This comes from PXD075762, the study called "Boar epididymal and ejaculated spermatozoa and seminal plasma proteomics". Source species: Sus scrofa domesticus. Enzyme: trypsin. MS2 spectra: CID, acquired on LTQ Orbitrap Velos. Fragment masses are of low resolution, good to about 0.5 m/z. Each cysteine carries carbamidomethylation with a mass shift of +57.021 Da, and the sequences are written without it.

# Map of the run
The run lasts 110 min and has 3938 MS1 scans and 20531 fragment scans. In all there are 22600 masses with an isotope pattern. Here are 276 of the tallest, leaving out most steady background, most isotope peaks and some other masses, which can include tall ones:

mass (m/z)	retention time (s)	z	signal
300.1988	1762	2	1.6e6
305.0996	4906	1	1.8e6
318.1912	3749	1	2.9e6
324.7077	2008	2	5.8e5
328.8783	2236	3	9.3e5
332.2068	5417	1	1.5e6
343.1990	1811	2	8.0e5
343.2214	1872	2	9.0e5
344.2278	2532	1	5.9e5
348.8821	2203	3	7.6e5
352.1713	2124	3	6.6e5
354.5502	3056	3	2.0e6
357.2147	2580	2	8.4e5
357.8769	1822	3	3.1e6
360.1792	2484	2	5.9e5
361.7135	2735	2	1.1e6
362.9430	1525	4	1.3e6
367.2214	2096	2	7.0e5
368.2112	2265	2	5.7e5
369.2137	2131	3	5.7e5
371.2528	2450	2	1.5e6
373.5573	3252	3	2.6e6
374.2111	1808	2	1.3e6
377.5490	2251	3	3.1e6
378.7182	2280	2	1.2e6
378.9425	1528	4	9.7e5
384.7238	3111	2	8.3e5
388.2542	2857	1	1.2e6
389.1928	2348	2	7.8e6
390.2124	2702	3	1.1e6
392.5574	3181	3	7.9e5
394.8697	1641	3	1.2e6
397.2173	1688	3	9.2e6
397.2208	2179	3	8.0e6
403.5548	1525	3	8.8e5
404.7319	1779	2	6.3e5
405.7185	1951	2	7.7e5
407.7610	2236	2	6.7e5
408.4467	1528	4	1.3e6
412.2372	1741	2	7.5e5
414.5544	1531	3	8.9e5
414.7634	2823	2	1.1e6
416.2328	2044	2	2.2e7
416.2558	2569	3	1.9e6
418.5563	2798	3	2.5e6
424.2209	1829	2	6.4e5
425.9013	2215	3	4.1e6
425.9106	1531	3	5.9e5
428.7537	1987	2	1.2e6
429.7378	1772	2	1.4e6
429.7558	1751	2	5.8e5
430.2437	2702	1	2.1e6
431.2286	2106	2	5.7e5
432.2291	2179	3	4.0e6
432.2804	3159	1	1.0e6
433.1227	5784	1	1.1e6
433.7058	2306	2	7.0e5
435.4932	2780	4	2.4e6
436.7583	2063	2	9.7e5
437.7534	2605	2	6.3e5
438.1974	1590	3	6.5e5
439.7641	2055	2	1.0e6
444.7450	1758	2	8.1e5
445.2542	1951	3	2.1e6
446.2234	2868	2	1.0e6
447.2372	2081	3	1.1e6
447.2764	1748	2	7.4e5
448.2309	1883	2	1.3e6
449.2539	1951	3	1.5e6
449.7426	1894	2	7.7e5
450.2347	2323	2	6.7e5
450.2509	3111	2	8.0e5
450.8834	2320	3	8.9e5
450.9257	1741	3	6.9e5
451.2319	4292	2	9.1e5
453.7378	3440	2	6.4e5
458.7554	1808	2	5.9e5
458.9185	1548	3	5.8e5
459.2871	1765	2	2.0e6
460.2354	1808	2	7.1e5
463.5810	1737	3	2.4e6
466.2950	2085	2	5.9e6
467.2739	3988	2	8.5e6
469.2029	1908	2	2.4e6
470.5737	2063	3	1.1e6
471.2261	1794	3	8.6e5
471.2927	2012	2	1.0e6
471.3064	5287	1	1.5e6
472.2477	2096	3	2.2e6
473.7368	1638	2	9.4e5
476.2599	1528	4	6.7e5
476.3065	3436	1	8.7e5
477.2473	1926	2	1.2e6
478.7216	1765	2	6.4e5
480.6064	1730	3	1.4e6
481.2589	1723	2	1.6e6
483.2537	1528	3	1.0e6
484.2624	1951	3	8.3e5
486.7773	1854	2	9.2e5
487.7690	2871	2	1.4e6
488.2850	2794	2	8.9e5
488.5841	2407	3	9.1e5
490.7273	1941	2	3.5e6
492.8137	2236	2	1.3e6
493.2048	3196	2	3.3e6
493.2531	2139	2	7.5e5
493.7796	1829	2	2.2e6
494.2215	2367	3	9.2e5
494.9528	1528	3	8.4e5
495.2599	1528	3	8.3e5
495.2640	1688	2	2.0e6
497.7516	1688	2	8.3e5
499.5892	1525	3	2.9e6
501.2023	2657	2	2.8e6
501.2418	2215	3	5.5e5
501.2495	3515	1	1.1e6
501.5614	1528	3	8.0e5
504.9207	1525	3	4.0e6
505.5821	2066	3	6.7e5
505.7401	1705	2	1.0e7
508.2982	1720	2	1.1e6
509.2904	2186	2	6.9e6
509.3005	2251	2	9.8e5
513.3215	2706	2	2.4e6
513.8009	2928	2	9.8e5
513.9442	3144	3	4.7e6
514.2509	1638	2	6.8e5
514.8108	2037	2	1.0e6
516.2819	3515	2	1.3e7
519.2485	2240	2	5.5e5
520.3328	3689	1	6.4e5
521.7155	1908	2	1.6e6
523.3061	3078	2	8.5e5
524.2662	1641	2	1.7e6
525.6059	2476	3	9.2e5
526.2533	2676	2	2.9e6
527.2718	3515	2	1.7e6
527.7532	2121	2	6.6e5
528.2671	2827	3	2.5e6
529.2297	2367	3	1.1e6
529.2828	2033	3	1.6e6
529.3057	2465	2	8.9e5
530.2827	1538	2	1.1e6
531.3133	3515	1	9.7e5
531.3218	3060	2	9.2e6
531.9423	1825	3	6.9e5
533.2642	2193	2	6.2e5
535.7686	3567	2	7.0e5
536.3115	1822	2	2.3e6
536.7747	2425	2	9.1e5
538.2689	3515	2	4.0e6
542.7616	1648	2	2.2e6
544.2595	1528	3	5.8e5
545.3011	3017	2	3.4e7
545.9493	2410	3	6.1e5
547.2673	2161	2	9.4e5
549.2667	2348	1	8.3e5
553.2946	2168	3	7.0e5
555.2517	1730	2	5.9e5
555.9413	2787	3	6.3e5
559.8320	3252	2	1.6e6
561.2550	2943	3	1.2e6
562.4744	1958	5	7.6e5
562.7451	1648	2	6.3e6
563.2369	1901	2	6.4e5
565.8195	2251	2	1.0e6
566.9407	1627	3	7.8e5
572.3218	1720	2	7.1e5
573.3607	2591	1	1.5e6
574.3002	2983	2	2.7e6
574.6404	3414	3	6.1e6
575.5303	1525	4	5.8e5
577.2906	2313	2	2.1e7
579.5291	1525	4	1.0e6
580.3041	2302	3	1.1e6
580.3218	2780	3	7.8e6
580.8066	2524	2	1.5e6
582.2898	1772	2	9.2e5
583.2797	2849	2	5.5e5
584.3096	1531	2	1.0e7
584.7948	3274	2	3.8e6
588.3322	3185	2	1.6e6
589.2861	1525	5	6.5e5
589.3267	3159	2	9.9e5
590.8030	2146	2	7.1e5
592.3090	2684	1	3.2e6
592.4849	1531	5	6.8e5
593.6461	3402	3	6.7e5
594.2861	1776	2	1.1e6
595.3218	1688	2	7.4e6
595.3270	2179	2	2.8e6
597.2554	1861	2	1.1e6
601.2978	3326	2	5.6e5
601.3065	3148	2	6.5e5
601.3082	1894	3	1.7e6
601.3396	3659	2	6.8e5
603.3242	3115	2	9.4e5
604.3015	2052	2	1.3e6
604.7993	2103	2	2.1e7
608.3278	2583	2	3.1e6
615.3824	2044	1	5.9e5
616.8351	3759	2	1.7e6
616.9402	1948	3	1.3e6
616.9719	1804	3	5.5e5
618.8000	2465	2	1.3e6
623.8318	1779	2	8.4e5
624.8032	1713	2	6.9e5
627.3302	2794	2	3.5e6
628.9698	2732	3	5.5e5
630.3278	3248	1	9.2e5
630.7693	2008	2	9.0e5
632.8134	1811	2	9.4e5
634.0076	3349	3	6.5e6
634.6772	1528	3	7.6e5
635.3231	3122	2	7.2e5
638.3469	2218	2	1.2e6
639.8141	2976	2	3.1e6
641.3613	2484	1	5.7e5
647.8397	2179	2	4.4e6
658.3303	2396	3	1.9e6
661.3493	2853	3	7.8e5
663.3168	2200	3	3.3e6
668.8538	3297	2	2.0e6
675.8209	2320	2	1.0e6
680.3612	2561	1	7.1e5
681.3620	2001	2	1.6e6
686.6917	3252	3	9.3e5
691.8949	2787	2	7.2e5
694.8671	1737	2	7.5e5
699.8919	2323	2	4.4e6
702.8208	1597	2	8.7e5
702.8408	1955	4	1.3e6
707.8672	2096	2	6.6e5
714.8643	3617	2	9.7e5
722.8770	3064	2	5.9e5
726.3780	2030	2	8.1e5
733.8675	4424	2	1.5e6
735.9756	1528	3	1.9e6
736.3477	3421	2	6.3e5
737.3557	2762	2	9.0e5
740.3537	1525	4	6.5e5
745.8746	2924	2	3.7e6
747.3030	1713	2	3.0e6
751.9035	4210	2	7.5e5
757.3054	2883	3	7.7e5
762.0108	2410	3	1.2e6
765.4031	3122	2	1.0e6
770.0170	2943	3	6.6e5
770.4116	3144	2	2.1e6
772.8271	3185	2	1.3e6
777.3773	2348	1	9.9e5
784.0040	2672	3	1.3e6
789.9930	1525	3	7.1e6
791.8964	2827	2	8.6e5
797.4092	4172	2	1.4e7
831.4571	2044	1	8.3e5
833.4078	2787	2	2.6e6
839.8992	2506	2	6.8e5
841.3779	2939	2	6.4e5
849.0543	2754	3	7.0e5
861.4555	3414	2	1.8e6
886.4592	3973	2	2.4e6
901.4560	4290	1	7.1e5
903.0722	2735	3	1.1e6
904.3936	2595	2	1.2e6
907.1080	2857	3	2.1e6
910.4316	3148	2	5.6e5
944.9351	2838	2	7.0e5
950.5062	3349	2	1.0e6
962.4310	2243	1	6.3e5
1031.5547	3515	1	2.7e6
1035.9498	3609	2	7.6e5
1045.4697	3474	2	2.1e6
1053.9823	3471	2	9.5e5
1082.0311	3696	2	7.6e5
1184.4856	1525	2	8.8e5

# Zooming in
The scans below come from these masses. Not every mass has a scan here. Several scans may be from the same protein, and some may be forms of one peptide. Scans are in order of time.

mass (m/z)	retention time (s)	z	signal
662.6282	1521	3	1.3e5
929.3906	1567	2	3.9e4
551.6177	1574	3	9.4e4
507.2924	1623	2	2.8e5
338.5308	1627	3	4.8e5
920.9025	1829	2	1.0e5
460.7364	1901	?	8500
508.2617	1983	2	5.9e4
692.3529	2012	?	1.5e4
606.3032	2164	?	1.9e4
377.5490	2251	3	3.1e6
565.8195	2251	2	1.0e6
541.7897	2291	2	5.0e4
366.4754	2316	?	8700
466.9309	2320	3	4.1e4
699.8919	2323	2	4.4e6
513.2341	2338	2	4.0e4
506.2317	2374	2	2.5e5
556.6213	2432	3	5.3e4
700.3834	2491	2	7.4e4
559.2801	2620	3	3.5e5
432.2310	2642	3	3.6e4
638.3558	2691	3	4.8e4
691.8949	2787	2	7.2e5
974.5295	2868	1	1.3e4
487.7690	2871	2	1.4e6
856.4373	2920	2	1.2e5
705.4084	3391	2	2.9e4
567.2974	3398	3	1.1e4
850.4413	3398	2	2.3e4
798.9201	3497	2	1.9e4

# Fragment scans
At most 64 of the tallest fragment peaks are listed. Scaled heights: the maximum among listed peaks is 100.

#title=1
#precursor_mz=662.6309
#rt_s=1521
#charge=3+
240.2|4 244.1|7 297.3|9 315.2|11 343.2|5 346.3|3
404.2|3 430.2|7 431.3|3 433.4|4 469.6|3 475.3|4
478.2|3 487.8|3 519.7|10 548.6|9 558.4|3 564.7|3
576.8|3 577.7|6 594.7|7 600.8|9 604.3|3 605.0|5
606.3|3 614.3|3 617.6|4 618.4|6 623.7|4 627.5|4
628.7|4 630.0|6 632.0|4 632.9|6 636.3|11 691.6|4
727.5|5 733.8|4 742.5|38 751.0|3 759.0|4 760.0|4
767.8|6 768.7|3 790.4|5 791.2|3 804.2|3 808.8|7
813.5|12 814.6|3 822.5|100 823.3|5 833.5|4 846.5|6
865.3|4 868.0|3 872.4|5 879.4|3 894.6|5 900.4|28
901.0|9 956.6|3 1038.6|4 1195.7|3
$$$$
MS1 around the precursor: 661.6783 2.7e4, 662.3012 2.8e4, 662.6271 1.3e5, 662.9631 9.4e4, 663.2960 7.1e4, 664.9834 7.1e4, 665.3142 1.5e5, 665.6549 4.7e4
Fragment matches: 244.1 -> b3, 315.2 -> a4, 343.2 -> b4, 519.7 -> y8(2+), 548.6 -> y13(3+), 600.8 -> y15(3+), 604.3 -> b6, 742.5 -> y12(2+), 813.5 -> y13-18(2+), 822.5 -> y13(2+), 833.5 -> b8, 900.4 -> y15(2+), 1038.6 -> y8
ID: GEGVCTTQN(+0.98)SQQCM(+15.99)LKK (prob. 50%); else GEGVCTTQ(+0.98)NSQQCM(+15.99)LKK (prob. 45%)
Protein: Acrosomal vesicle protein 1 (ACRV1, D3K5J6)

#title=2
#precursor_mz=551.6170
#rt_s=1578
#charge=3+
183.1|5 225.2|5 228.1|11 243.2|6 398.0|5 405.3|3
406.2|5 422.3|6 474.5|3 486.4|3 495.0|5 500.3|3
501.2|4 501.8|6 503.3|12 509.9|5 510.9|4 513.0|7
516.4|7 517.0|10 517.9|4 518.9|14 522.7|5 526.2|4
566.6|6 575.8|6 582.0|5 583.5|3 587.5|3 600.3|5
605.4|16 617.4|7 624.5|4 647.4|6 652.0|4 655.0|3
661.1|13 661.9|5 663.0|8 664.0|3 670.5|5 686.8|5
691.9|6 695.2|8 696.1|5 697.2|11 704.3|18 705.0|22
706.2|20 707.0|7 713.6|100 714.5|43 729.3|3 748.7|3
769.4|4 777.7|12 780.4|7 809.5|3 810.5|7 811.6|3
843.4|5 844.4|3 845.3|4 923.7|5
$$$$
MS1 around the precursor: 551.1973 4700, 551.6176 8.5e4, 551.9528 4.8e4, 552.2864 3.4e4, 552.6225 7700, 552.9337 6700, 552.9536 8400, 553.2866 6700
Fragment matches: 228.1 -> b2, 243.2 -> y2, 422.3 -> y7(2+), 503.3 -> y4, 517.0 -> b13(3+), 518.9 -> b9(2+) or y13(3+), 605.4 -> y10(2+), 617.4 -> y5, 663.0 -> y11(2+), 697.2 -> b12-18(2+) or b6, 713.6 -> y12(2+), 777.7 -> y13(2+), 810.5 -> b7, 811.6 -> b7 M+1, 843.4 -> y7
ID: VKTDRPLPENPYHS (prob. 99%)
Protein: NADH dehydrogenase [ubiquinone] 1 alpha subcomplex subunit 8 (NDUFA8, F1SLR1)

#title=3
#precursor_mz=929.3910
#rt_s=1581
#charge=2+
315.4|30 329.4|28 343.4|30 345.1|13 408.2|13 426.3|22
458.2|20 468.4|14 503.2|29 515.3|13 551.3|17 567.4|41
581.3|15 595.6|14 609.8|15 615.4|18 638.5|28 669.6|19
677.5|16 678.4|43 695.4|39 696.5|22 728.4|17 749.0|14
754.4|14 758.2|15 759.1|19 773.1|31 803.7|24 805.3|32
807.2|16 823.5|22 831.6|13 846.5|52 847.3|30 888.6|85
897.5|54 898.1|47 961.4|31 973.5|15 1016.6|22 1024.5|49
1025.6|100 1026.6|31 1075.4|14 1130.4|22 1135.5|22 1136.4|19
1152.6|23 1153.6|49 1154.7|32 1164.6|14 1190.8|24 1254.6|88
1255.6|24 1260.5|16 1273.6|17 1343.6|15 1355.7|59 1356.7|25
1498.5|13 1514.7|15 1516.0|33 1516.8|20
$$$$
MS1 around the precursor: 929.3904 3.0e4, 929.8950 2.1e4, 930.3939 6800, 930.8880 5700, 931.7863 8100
Fragment matches: 343.4 -> b4, 503.2 -> b5, 567.4 -> y4, 669.6 -> y11-18(2+), 678.4 -> y11(2+) or y5-17, 695.4 -> y5, 696.5 -> y5 M+1, 823.5 -> y6, 1025.6 -> y8, 1026.6 -> y8 M+1, 1135.5 -> a11 or y9-18, 1153.6 -> y9, 1154.7 -> y9 M+1, 1254.6 -> y10, 1255.6 -> y10 M+1, 1273.6 -> b12-18, 1355.7 -> y11, 1356.7 -> y11 M+1
ID: GEGVCTTQN(+0.98)SQQCM(+15.99)LK (prob. 50%); else GEGVCTTQ(+0.98)NSQQCM(+15.99)LK (prob. 40%); else GEGVCTTQNSQ(+0.98)QCM(+15.99)LK (prob. 5%)
Protein: Acrosomal vesicle protein 1 (ACRV1, D3K5J6)

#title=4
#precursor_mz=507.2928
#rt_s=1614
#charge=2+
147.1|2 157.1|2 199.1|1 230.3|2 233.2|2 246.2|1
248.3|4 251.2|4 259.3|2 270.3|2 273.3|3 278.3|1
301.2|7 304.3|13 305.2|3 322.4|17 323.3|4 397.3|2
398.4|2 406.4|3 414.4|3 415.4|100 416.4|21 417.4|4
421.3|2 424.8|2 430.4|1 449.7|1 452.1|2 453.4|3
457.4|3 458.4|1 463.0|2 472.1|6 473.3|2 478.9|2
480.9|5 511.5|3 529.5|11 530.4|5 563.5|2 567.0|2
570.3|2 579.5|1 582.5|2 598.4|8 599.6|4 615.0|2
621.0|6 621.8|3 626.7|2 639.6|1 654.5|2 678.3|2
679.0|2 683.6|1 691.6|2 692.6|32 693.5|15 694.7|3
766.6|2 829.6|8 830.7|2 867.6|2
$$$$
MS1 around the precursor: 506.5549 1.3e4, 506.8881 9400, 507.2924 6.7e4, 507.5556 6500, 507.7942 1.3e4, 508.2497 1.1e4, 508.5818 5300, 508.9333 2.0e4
Fragment matches: 230.3 -> y2-18, 248.3 -> y2, 301.2 -> y3-18, 304.3 -> b3-18, 322.4 -> b3, 415.4 -> y7(2+), 416.4 -> y4, 417.4 -> y4 M+1, 457.4 -> a4, 511.5 -> y5-18, 529.5 -> y5, 530.4 -> y5 M+1, 598.4 -> b5, 599.6 -> b5 M+1, 692.6 -> y6, 693.5 -> y6 M+1, 766.6 -> b7, 829.6 -> y7, 830.7 -> y7 M+1
ID: ALHYLPATK (prob. 99%)
Protein: Amine oxidase (IL4I1, A0A8D0TQD1)

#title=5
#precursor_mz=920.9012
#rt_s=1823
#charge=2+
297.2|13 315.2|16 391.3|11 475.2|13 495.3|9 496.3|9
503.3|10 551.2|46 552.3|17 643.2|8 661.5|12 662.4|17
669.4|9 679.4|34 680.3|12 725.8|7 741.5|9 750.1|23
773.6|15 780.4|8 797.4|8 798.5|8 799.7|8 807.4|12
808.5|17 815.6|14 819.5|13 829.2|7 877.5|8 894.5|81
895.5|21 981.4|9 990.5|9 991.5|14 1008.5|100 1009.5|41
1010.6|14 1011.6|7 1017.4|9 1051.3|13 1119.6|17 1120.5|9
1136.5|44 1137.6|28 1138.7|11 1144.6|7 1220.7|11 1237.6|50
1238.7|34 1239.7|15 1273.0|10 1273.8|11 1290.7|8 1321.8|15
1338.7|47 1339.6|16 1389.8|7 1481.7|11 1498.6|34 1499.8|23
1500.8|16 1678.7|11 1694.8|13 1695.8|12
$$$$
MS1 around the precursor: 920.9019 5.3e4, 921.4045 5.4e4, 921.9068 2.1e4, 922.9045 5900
Fragment matches: 315.2 -> a4, 391.3 -> y3, 475.2 -> a5, 503.3 -> b5, 551.2 -> y4, 552.3 -> y4 M+1, 679.4 -> y5, 680.3 -> y5 M+1, 750.1 -> y12(2+), 807.4 -> y6, 877.5 -> y7-17, 894.5 -> y7, 895.5 -> y7 M+1, 990.5 -> y8-18, 991.5 -> y8-17, 1008.5 -> y8, 1009.5 -> y8 M+1, 1017.4 -> b10-17, 1136.5 -> y9, 1137.6 -> y9 M+1, 1144.6 -> b11-18, 1237.6 -> y10, 1238.7 -> y10 M+1, 1290.7 -> b12, 1338.7 -> y11, 1339.6 -> y11 M+1, 1481.7 -> y12-17, 1498.6 -> y12, 1499.8 -> y12 M+1, 1694.8 -> b15, 1695.8 -> b15 M+1
ID: GEGVCTTQNSQQCMLK (prob. 99%)
Protein: Acrosomal vesicle protein 1 (ACRV1, D3K5J6)

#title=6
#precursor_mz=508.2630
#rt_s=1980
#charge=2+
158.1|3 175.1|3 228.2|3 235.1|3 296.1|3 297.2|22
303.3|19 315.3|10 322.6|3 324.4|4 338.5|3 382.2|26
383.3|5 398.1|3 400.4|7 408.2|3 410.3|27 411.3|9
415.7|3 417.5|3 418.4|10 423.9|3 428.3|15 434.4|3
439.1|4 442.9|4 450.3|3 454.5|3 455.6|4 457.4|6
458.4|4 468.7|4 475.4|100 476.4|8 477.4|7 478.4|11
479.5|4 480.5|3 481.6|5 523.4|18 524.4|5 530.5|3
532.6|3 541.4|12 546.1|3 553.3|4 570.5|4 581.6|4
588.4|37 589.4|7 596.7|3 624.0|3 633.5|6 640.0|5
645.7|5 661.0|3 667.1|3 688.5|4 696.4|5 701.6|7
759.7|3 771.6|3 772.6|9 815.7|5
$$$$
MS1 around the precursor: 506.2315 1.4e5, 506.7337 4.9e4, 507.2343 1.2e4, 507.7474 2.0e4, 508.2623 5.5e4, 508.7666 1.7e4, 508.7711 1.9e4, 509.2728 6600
Fragment matches: 297.2 -> b3-18, 303.3 -> y2, 315.3 -> b3, 410.3 -> b4-18, 418.4 -> y3, 428.3 -> b4, 475.4 -> y4, 476.4 -> y4 M+1, 523.4 -> b5-18, 541.4 -> b5, 588.4 -> y5, 589.4 -> y5 M+1, 696.4 -> b7-17, 701.6 -> y6
ID: EANLLGN(+0.98)QR (prob. 90%); else EANLLGNQ(+0.98)R (prob. 5%)
Protein: Uncharacterized protein (A0A8D0JYD7)

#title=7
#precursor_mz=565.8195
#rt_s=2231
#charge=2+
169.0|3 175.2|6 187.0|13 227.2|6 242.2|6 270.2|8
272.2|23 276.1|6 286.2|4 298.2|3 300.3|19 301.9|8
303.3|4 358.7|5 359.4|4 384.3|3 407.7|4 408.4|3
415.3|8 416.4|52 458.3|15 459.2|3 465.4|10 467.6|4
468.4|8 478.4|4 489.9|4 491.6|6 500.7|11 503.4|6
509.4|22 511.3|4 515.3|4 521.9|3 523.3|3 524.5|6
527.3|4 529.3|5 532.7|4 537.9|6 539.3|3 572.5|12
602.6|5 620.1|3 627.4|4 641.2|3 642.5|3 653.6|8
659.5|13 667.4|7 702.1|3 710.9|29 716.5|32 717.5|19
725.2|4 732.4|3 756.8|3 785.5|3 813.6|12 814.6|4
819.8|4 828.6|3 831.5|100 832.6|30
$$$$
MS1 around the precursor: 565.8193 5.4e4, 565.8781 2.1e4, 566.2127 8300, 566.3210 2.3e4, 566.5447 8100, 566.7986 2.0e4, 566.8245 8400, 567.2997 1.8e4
Fragment matches: 175.2 -> y1, 272.2 -> a2, 286.2 -> y2-17, 300.3 -> b2, 303.3 -> y2, 415.3 -> b3, 416.4 -> y3 or y8(2+), 509.4 -> y9(2+), 572.5 -> y5, 659.5 -> y6, 716.5 -> y7, 717.5 -> y7 M+1, 813.6 -> y8-18, 814.6 -> y8-18 M+1, 828.6 -> b8, 831.5 -> y8, 832.6 -> y8 M+1
ID: LWDGSGVIKR (prob. 99%)
Protein: Amine oxidase (IL4I1, A0A8D0TQD1)

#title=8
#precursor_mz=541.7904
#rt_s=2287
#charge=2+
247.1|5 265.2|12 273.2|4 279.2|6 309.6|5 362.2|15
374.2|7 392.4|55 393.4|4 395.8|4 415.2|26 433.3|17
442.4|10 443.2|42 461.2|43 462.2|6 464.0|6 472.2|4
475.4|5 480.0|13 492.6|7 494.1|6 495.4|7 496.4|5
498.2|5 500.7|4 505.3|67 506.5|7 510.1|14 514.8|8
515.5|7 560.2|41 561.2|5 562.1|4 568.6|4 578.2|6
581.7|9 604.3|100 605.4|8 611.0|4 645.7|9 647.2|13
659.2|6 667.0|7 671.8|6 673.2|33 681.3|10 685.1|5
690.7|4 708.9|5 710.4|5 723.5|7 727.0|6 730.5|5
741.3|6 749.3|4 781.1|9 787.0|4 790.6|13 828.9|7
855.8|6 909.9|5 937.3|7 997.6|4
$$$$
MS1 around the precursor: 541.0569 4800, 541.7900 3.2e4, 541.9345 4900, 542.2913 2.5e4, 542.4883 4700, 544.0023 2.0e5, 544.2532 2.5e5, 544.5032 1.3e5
Fragment matches: 265.2 -> a2, 362.2 -> b3-18, 374.2 -> y4-18, 392.4 -> y4, 393.4 -> y4 M+1, 461.2 -> b4-18, 462.2 -> b4-18 M+1, 505.3 -> y5, 560.2 -> b5-18, 561.2 -> b5-18 M+1, 578.2 -> b5, 604.3 -> y6, 605.4 -> y6 M+1, 730.5 -> b7-18, 790.6 -> y8
ID: EYSVVLGTSK (prob. 90%)
Protein: Peptidase S1 domain-containing protein (A0A8D1E826)

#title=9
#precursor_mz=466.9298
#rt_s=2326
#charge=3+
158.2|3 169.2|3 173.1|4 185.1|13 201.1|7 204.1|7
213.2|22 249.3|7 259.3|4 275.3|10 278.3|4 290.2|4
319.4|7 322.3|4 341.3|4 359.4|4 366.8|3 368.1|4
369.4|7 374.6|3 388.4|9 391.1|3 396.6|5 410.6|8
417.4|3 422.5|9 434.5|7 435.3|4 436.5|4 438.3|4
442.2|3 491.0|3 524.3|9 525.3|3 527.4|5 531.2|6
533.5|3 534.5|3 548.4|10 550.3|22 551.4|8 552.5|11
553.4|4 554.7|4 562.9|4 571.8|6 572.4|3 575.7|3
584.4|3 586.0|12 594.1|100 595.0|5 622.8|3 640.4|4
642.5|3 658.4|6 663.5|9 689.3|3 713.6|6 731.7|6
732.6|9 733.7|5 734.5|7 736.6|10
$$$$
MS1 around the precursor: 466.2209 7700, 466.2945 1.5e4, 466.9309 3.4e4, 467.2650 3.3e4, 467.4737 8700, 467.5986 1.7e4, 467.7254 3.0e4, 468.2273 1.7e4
Fragment matches: 213.2 -> b2, 275.3 -> y2, 550.3 -> y4, 551.4 -> y4 M+1, 594.1 -> y10(2+), 663.5 -> y5, 734.5 -> y6, 736.6 -> b7
ID: VIPVQQAIQM(+15.99)QK (prob. 95%)
Protein: Uncharacterized protein (A0A8D0JYD7)

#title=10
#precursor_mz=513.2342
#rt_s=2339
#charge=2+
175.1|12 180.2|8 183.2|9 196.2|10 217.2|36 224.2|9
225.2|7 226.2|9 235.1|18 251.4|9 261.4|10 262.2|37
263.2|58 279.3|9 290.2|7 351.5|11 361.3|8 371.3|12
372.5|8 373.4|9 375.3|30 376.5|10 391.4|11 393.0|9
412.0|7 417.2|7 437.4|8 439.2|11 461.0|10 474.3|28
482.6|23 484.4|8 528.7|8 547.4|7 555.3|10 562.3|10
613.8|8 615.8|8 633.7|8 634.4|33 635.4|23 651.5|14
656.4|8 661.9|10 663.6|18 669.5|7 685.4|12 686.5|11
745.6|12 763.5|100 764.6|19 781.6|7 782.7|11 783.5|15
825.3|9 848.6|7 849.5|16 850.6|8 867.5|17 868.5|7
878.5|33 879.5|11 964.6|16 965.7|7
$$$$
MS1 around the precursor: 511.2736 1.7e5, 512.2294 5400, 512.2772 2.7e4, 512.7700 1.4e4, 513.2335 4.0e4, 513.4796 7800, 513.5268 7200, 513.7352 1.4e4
Fragment matches: 235.1 -> a2, 262.2 -> y2, 263.2 -> b2, 375.3 -> y3, 474.3 -> y4, 634.4 -> y5, 651.5 -> b5, 763.5 -> y6, 764.6 -> y6 M+1, 878.5 -> y7
ID: FDECVLDK (prob. 99%)
Protein: NADH dehydrogenase [ubiquinone] 1 alpha subcomplex subunit 8 (NDUFA8, F1SLR1)

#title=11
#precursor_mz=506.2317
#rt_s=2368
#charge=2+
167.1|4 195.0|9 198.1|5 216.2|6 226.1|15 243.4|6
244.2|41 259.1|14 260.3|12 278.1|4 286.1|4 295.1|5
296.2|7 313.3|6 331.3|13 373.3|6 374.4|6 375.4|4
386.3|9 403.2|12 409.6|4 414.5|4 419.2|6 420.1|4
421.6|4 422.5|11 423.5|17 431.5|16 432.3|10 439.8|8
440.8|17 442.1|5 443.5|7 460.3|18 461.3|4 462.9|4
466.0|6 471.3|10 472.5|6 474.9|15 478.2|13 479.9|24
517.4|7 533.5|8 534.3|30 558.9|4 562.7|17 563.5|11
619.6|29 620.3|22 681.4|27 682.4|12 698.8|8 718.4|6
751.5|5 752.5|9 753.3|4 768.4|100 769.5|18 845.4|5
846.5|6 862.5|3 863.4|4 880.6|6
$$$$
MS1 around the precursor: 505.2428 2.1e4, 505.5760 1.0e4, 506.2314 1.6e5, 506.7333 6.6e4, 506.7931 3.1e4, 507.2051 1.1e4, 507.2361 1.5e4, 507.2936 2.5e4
Fragment matches: 216.2 -> a2, 226.1 -> b2-18, 244.2 -> b2, 260.3 -> y2, 313.3 -> b3-18, 331.3 -> b3, 374.4 -> y3, 460.3 -> b4-18, 478.2 -> b4, 517.4 -> y4-17, 534.3 -> y4, 620.3 -> b5-18, 681.4 -> y5, 682.4 -> y5 M+1, 752.5 -> b6, 753.3 -> b6 M+1, 768.4 -> y6, 769.5 -> y6 M+1, 863.4 -> b7-17
ID: N(+0.98)QSFCNKI (prob. 75%); else NQ(+0.98)SFCNKI (prob. 25%)
Protein: Acrosomal vesicle protein 1 (ACRV1, D3K5J6)

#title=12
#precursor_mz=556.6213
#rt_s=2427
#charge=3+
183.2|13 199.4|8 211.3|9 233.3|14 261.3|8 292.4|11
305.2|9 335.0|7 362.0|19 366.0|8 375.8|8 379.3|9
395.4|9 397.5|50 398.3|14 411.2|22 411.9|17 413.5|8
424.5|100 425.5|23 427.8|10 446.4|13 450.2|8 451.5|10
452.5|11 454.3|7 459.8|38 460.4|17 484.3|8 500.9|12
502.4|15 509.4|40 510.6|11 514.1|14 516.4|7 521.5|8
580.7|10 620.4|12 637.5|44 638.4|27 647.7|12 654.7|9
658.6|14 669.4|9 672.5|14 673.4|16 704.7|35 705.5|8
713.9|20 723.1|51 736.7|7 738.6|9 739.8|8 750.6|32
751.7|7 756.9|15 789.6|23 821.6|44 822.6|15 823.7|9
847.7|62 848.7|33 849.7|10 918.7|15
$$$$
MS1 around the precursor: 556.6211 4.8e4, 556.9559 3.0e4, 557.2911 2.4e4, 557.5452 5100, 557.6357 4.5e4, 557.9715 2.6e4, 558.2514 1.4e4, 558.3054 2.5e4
Fragment matches: 233.3 -> a2, 261.3 -> b2, 305.2 -> y3, 375.8 -> y7(2+) or b6(2+), 424.5 -> y8(2+), 452.5 -> y4, 459.8 -> y9(2+) or b8(2+), 509.4 -> y5, 510.6 -> y5 M+1, 516.4 -> b9(2+), 580.7 -> b10(2+), 637.5 -> y6, 704.7 -> y13(2+), 750.6 -> y7 or b6, 821.6 -> b7, 822.6 -> b7 M+1, 847.7 -> y8, 848.7 -> y8 M+1, 918.7 -> y9 or b8
ID: M(+15.99)LDM(+15.99)KVAPIQGFSAK (prob. 99%)
Protein: Cytochrome c oxidase subunit 4 (COX4I1, A0A5G2QPD2)

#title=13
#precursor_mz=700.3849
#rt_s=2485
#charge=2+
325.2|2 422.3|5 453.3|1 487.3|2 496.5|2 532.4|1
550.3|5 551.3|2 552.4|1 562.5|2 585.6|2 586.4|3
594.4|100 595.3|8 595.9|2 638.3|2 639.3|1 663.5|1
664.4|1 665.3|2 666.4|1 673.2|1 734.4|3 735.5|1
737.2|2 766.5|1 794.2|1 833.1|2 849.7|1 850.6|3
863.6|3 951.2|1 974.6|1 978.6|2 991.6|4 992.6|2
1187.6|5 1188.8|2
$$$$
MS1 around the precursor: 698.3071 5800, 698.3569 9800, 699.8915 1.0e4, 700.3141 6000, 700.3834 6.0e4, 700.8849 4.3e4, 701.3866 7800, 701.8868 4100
Against scan 9, the neutral mass is about 0.99 Da heavier. The peaks in common include that scan's y4, y6 and y10(2+).
Fragment matches: 422.3 -> y3, 550.3 -> y4, 594.4 -> y10(2+), 734.4 -> y6, 735.5 -> y6 M+1, 850.6 -> b8, 863.6 -> y7, 978.6 -> b9, 991.6 -> y8, 992.6 -> y8 M+1, 1187.6 -> y10, 1188.8 -> y10 M+1
ID: VIPVQQ(+0.98)AIQM(+15.99)QK (prob. 80%); else VIPVQQAIQ(+0.98)M(+15.99)QK (prob. 10%); else VIPVQ(+0.98)QAIQM(+15.99)QK (prob. 5%)
Protein: Uncharacterized protein (A0A8D0JYD7)

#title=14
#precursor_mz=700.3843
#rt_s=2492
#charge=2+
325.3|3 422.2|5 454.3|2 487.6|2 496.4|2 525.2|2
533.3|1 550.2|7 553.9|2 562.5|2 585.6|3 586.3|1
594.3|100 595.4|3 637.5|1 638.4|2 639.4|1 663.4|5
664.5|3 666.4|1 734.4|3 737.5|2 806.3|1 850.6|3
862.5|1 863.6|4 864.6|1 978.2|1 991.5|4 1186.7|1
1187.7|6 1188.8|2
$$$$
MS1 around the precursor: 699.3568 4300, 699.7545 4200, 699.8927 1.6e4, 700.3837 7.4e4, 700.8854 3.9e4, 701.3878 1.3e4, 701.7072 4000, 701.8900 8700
Against scan 9, this peptide measures about 0.99 Da heavier. Shared peaks include that scan's y4, y5, y6 and y10(2+).
Fragment matches: 422.2 -> y3, 496.4 -> y8(2+), 550.2 -> y4, 594.3 -> y10(2+), 638.4 -> a6, 663.4 -> y5, 664.5 -> y5 M+1, 666.4 -> b6, 734.4 -> y6, 850.6 -> b8, 991.5 -> y8, 1187.7 -> y10, 1188.8 -> y10 M+1
ID: VIPVQ(+0.98)QAIQM(+15.99)QK (prob. 50%); else VIPVQQ(+0.98)AIQM(+15.99)QK (prob. 45%)
Protein: Uncharacterized protein (A0A8D0JYD7)

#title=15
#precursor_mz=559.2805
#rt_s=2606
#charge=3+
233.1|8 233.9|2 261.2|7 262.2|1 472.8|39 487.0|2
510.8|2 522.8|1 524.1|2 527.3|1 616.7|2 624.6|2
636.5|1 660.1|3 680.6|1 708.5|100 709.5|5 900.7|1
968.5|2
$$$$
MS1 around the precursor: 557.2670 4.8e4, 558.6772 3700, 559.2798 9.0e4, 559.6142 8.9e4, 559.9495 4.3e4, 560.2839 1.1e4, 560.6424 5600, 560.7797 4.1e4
Fragment matches: 708.5 -> y5 or b6
ID: AVYDKMFLWM(+15.99)VTR (prob. 70%)
Protein: Myosin-4 (MYH4, Q9TV62) (or a close relative), if the peptide is right

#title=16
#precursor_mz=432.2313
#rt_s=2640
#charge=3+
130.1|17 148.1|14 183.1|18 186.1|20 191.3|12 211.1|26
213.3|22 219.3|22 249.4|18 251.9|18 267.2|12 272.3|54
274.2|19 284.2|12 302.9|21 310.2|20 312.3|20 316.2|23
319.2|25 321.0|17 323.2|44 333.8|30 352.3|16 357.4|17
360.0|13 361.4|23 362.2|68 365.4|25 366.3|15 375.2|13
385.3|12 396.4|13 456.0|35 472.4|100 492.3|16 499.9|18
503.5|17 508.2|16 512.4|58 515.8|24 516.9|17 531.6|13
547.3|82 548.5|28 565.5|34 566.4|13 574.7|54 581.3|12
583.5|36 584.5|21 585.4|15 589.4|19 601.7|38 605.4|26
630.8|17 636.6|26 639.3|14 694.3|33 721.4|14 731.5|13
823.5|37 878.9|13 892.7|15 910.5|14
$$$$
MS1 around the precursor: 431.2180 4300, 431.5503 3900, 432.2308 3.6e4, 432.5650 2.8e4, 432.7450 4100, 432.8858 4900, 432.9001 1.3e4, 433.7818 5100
Fragment matches: 272.3 -> y2, 274.2 -> b5(2+), 319.2 -> a3, 385.3 -> y3, 456.0 -> b8(2+), 472.4 -> y4, 503.5 -> b9-18(2+), 512.4 -> b9(2+), 547.3 -> b5, 548.5 -> b5 M+1, 694.3 -> b6, 823.5 -> b7, 910.5 -> b8
ID: KFAEAFESIPR (prob. 99%)
Protein: T-complex protein 1 subunit theta (A0A480YFM9)

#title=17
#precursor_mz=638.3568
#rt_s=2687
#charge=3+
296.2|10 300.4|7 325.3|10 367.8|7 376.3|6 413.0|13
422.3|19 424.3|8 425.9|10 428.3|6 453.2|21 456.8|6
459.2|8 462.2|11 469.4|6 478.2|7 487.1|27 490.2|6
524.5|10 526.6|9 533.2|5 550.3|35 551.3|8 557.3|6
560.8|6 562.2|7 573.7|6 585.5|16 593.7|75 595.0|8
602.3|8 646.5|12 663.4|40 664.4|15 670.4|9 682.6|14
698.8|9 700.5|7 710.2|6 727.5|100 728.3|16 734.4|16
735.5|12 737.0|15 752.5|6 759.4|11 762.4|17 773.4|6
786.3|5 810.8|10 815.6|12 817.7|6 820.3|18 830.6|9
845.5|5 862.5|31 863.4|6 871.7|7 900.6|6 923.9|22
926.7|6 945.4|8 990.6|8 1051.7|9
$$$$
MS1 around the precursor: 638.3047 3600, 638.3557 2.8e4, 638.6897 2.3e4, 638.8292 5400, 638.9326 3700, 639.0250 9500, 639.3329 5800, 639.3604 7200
Relative to scan 9, the neutral mass is about 514.28 Da heavier. Shared peaks include scan 9's y4, y5, y6 and y10(2+). Shifted by that mass: that scan's b2 to 727.5 (b7 here).
Fragment matches: 367.8 -> y6(2+), 413.0 -> b8(2+), 422.3 -> y3, 526.6 -> b10(2+), 550.3 -> y4, 551.3 -> y4 M+1, 593.7 -> y10(2+), 663.4 -> y5, 664.4 -> y5 M+1, 682.6 -> b13(2+), 727.5 -> b7, 728.3 -> b7 M+1, 734.4 -> y6, 820.3 -> b15(2+), 845.5 -> y7-17, 862.5 -> y7, 863.4 -> y7 M+1, 990.6 -> y8, 1051.7 -> b10
ID: GLESKVIPVQQAIQM(+15.99)QK (prob. 99%)
Protein: Uncharacterized protein (A0A8D0JYD7)

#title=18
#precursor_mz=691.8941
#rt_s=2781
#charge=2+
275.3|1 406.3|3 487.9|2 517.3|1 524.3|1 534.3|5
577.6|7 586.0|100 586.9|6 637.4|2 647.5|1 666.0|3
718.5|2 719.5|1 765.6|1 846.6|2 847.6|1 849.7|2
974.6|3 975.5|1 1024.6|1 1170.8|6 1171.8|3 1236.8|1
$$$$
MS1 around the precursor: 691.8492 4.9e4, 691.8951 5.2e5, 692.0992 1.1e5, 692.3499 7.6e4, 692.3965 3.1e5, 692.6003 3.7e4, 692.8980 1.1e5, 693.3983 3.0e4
Against scan 9, the neutral mass is about 15.99 Da lighter. Shared peaks include that scan's y2. Shifted by that mass, divided by the ion's charge: scan 9's y4 to 534.3, y10(2+) to 586.0.
Fragment matches: 275.3 -> y2, 406.3 -> y3, 534.3 -> y4, 586.0 -> y10(2+), 846.6 -> y7, 847.6 -> y7 M+1, 849.7 -> b8, 974.6 -> y8, 975.5 -> y8 M+1, 1170.8 -> y10, 1171.8 -> y10 M+1, 1236.8 -> b11
ID: VIPVQQAIQMQK (prob. 99%)
Protein: Uncharacterized protein (A0A8D0JYD7)

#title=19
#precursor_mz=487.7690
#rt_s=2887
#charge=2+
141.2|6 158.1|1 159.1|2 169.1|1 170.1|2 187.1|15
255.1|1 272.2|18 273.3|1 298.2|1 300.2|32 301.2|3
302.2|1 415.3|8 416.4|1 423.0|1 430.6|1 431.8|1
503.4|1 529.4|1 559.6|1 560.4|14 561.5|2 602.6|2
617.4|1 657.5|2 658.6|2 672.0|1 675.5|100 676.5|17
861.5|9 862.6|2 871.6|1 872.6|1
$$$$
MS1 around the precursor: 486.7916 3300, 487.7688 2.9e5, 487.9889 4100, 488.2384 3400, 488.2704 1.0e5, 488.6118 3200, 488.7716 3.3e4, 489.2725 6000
Compared with scan 7, the neutral mass is about 156.10 Da lighter. Recurring here: scan 7's b2 and b3. Shifted by that mass: that scan's y7 to 560.4 (y6 here), y8 to 675.5 (y7 here).
Fragment matches: 159.1 -> Imm-W, 272.2 -> a2, 300.2 -> b2, 415.3 -> b3, 560.4 -> y6, 561.5 -> y6 M+1, 657.5 -> y7-18, 675.5 -> y7, 676.5 -> y7 M+1, 861.5 -> y8, 862.6 -> y8 M+1
ID: LWDGSGVIK (prob. 99%)
Protein: Amine oxidase (IL4I1, A0A8D0TQD1)

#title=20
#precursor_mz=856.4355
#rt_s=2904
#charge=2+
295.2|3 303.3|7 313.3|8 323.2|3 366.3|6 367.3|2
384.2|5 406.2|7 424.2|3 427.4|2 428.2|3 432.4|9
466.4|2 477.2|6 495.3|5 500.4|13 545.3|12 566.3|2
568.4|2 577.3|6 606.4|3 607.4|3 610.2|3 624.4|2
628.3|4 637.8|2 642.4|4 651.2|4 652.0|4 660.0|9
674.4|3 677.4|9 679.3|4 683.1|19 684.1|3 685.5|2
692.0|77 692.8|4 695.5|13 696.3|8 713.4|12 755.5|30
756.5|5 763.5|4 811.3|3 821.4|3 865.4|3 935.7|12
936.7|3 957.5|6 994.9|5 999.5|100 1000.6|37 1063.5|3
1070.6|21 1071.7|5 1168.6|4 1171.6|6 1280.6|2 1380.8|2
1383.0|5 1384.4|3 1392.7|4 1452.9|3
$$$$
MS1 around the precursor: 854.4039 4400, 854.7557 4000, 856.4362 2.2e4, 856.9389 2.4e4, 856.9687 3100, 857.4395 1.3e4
Fragment matches: 303.3 -> y2, 427.4 -> b4, 432.4 -> y3, 500.4 -> y8(2+), 545.3 -> y4, 624.4 -> b6-18, 642.4 -> b6, 683.1 -> y12-18(2+), 692.0 -> y12(2+), 695.5 -> b7-18, 713.4 -> b7, 755.5 -> y6, 957.5 -> b9, 999.5 -> y8, 1000.6 -> y8 M+1, 1070.6 -> y9, 1071.7 -> y9 M+1, 1171.6 -> y10, 1280.6 -> b12, 1392.7 -> b13-17
ID: SLEPNTAPM(+15.99)PLLEQR (prob. 99%)
Protein: LITAF domain-containing protein (A0A5G2QYT7)

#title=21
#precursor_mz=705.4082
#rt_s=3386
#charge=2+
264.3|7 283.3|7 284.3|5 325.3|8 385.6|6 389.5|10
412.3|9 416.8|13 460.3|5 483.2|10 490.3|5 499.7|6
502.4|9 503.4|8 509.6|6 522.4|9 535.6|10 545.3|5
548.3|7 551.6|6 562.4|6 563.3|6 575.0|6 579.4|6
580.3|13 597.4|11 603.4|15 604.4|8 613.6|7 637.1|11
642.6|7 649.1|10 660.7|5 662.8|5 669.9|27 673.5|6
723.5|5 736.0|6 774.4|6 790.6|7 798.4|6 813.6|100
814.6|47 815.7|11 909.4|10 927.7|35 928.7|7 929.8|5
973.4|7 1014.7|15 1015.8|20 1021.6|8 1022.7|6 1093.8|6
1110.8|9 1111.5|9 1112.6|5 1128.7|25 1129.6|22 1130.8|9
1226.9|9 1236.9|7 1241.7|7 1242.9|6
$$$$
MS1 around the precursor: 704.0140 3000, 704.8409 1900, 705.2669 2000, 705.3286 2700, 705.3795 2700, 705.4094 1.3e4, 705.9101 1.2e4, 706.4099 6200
Fragment matches: 264.3 -> b3-18, 389.5 -> y3, 483.2 -> b5, 502.4 -> y4, 579.4 -> b6-18, 580.3 -> b6-17, 597.4 -> b6, 603.4 -> y5, 604.4 -> y5 M+1, 813.6 -> y7, 814.6 -> y7 M+1, 927.7 -> y8, 928.7 -> y8 M+1, 1014.7 -> y9, 1021.6 -> b10, 1022.7 -> b10 M+1, 1128.7 -> y10, 1129.6 -> y10 M+1
ID: APINSNPITLTIR (prob. 99%)
Protein: 1-phosphatidylinositol 4,5-bisphosphate phosphodiesterase zeta-1 (PLCZ, Q7YRU3)

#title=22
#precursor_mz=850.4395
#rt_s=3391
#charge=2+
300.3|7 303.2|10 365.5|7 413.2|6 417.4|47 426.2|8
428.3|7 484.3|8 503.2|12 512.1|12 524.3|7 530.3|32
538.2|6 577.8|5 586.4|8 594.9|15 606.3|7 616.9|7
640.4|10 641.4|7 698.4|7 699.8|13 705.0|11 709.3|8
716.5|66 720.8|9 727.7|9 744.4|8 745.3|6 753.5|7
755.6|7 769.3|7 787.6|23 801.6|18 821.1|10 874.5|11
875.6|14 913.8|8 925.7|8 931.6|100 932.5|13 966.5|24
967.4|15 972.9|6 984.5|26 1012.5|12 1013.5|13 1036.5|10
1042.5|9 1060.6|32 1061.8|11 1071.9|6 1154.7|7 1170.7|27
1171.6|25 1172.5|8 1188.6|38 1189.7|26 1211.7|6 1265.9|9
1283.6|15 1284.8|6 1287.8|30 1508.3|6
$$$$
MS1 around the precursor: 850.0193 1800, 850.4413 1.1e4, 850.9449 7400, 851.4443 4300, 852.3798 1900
Fragment matches: 303.2 -> y2, 413.2 -> b4, 417.4 -> y3, 484.3 -> a5, 530.3 -> y4, 594.9 -> y10(2+), 640.4 -> b6, 698.4 -> y5-18, 716.5 -> y5, 744.4 -> y13(2+), 787.6 -> y6, 874.5 -> y7, 931.6 -> y8, 932.5 -> y8 M+1, 966.5 -> b10-18, 967.4 -> b10-18 M+1, 984.5 -> b10, 1042.5 -> y9-18, 1060.6 -> y9, 1170.7 -> b11, 1171.6 -> b11 M+1, 1188.6 -> y10, 1189.7 -> y10 M+1, 1265.9 -> b12-18, 1283.6 -> b12, 1284.8 -> b12 M+1, 1287.8 -> y11
ID: VLAEVQEGSAWINQR (prob. 99%)
Protein: Cystatin LXN-type domain-containing protein (A0A8D1V2U2)

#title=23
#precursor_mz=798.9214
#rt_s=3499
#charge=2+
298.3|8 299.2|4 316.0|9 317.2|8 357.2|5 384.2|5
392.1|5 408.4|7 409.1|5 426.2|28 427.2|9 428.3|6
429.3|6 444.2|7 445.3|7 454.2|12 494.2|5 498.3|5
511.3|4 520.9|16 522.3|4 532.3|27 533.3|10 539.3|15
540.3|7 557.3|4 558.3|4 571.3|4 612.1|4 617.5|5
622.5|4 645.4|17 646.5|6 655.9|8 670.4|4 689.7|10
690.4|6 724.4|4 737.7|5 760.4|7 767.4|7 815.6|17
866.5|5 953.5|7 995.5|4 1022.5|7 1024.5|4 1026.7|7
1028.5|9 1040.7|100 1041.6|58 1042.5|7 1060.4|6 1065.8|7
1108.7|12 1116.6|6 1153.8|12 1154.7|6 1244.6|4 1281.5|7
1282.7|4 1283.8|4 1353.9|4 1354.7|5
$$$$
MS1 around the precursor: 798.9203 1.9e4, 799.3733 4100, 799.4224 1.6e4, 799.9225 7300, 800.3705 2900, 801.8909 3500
Fragment matches: 298.3 -> b3-17, 408.4 -> y8(2+), 426.2 -> b4-18, 444.2 -> b4, 520.9 -> y10(2+), 532.3 -> y5, 533.3 -> y5 M+1, 539.3 -> b5-18, 557.3 -> b5, 645.4 -> y6, 646.5 -> y6 M+1, 815.6 -> y8, 1040.7 -> y10, 1041.6 -> y10 M+1, 1065.8 -> b10, 1153.8 -> y11, 1154.7 -> y11 M+1, 1353.9 -> y13, 1354.7 -> y13 M+1
ID: QDAELPQGLLSQAAR (prob. 99%)
Protein: Cystatin LXN-type domain-containing protein (A0A8D1V2U2)

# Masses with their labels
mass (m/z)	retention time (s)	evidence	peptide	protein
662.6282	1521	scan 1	GEGVCTTQN(+0.98)SQQCM(+15.99)LKK (site uncertain)	ACRV1
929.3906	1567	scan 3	GEGVCTTQN(+0.98)SQQCM(+15.99)LK (site uncertain)	ACRV1
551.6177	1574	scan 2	VKTDRPLPENPYHS	NDUFA8
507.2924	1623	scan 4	ALHYLPATK	IL4I1
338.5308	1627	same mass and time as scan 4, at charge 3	ALHYLPATK	IL4I1
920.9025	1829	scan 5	GEGVCTTQNSQQCMLK	ACRV1
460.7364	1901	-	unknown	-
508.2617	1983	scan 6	EANLLGN(+0.98)QR (site uncertain)	Uncharacterized protein (A0A8D0JYD7)
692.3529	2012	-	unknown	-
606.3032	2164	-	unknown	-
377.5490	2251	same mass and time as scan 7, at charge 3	LWDGSGVIKR	IL4I1
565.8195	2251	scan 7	LWDGSGVIKR	IL4I1
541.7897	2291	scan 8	EYSVVLGTSK	Peptidase S1 domain-containing protein (A0A8D1E826)
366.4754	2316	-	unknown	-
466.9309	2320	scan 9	VIPVQQAIQM(+15.99)QK	Uncharacterized protein (A0A8D0JYD7)
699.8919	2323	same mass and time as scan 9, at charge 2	VIPVQQAIQM(+15.99)QK	Uncharacterized protein (A0A8D0JYD7)
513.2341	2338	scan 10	FDECVLDK	NDUFA8
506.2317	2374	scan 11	N(+0.98)QSFCNKI (site uncertain)	ACRV1
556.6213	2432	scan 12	M(+15.99)LDM(+15.99)KVAPIQGFSAK	COX4I1
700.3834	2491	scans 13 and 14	VIPVQQ(+0.98)AIQM(+15.99)QK (site uncertain)	Uncharacterized protein (A0A8D0JYD7)
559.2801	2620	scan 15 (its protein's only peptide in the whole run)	AVYDKMFLWM(+15.99)VTR (uncertain)	MYH4 (or a close relative), if the peptide is right (rests on one peptide)
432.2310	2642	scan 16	KFAEAFESIPR	T-complex protein 1 subunit theta (A0A480YFM9)
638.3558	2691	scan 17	GLESKVIPVQQAIQM(+15.99)QK	Uncharacterized protein (A0A8D0JYD7)
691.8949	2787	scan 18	VIPVQQAIQMQK	Uncharacterized protein (A0A8D0JYD7)
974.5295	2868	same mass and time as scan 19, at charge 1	LWDGSGVIK	IL4I1
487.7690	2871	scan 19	LWDGSGVIK	IL4I1
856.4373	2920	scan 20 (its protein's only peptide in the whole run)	SLEPNTAPM(+15.99)PLLEQR	LITAF domain-containing protein (A0A5G2QYT7) (rests on one peptide)
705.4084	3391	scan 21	APINSNPITLTIR	PLCZ
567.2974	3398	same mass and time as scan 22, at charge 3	VLAEVQEGSAWINQR	Cystatin LXN-type domain-containing protein (A0A8D1V2U2)
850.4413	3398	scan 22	VLAEVQEGSAWINQR	Cystatin LXN-type domain-containing protein (A0A8D1V2U2)
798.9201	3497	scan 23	QDAELPQGLLSQAAR	Cystatin LXN-type domain-containing protein (A0A8D1V2U2)

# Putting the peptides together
- Scans 1, 3, 5 and 11: 3 peptides of Acrosomal vesicle protein 1 (ACRV1, D3K5J6). These scans cover residues 212-228 and 265-272 of its 272 residues.
- Scans 2 and 10: 2 peptides of NADH dehydrogenase [ubiquinone] 1 alpha subcomplex subunit 8 (NDUFA8, F1SLR1). These scans cover residues 184-191 and 208-221 of its 249 residues.
- Scans 4, 7 and 19: 3 peptides of Amine oxidase (IL4I1, A0A8D0TQD1). These scans cover residues 355-363 and 443-452 of its 578 residues.
- Scans 6, 9, 13, 14, 17 and 18: 3 peptides of Uncharacterized protein (A0A8D0JYD7). These scans cover residues 9-25 and 71-79 of its 116 residues.
- Scans 22 and 23: 2 peptides of Cystatin LXN-type domain-containing protein (A0A8D1V2U2). These scans cover residues 51-65 and 83-97 of its 331 residues.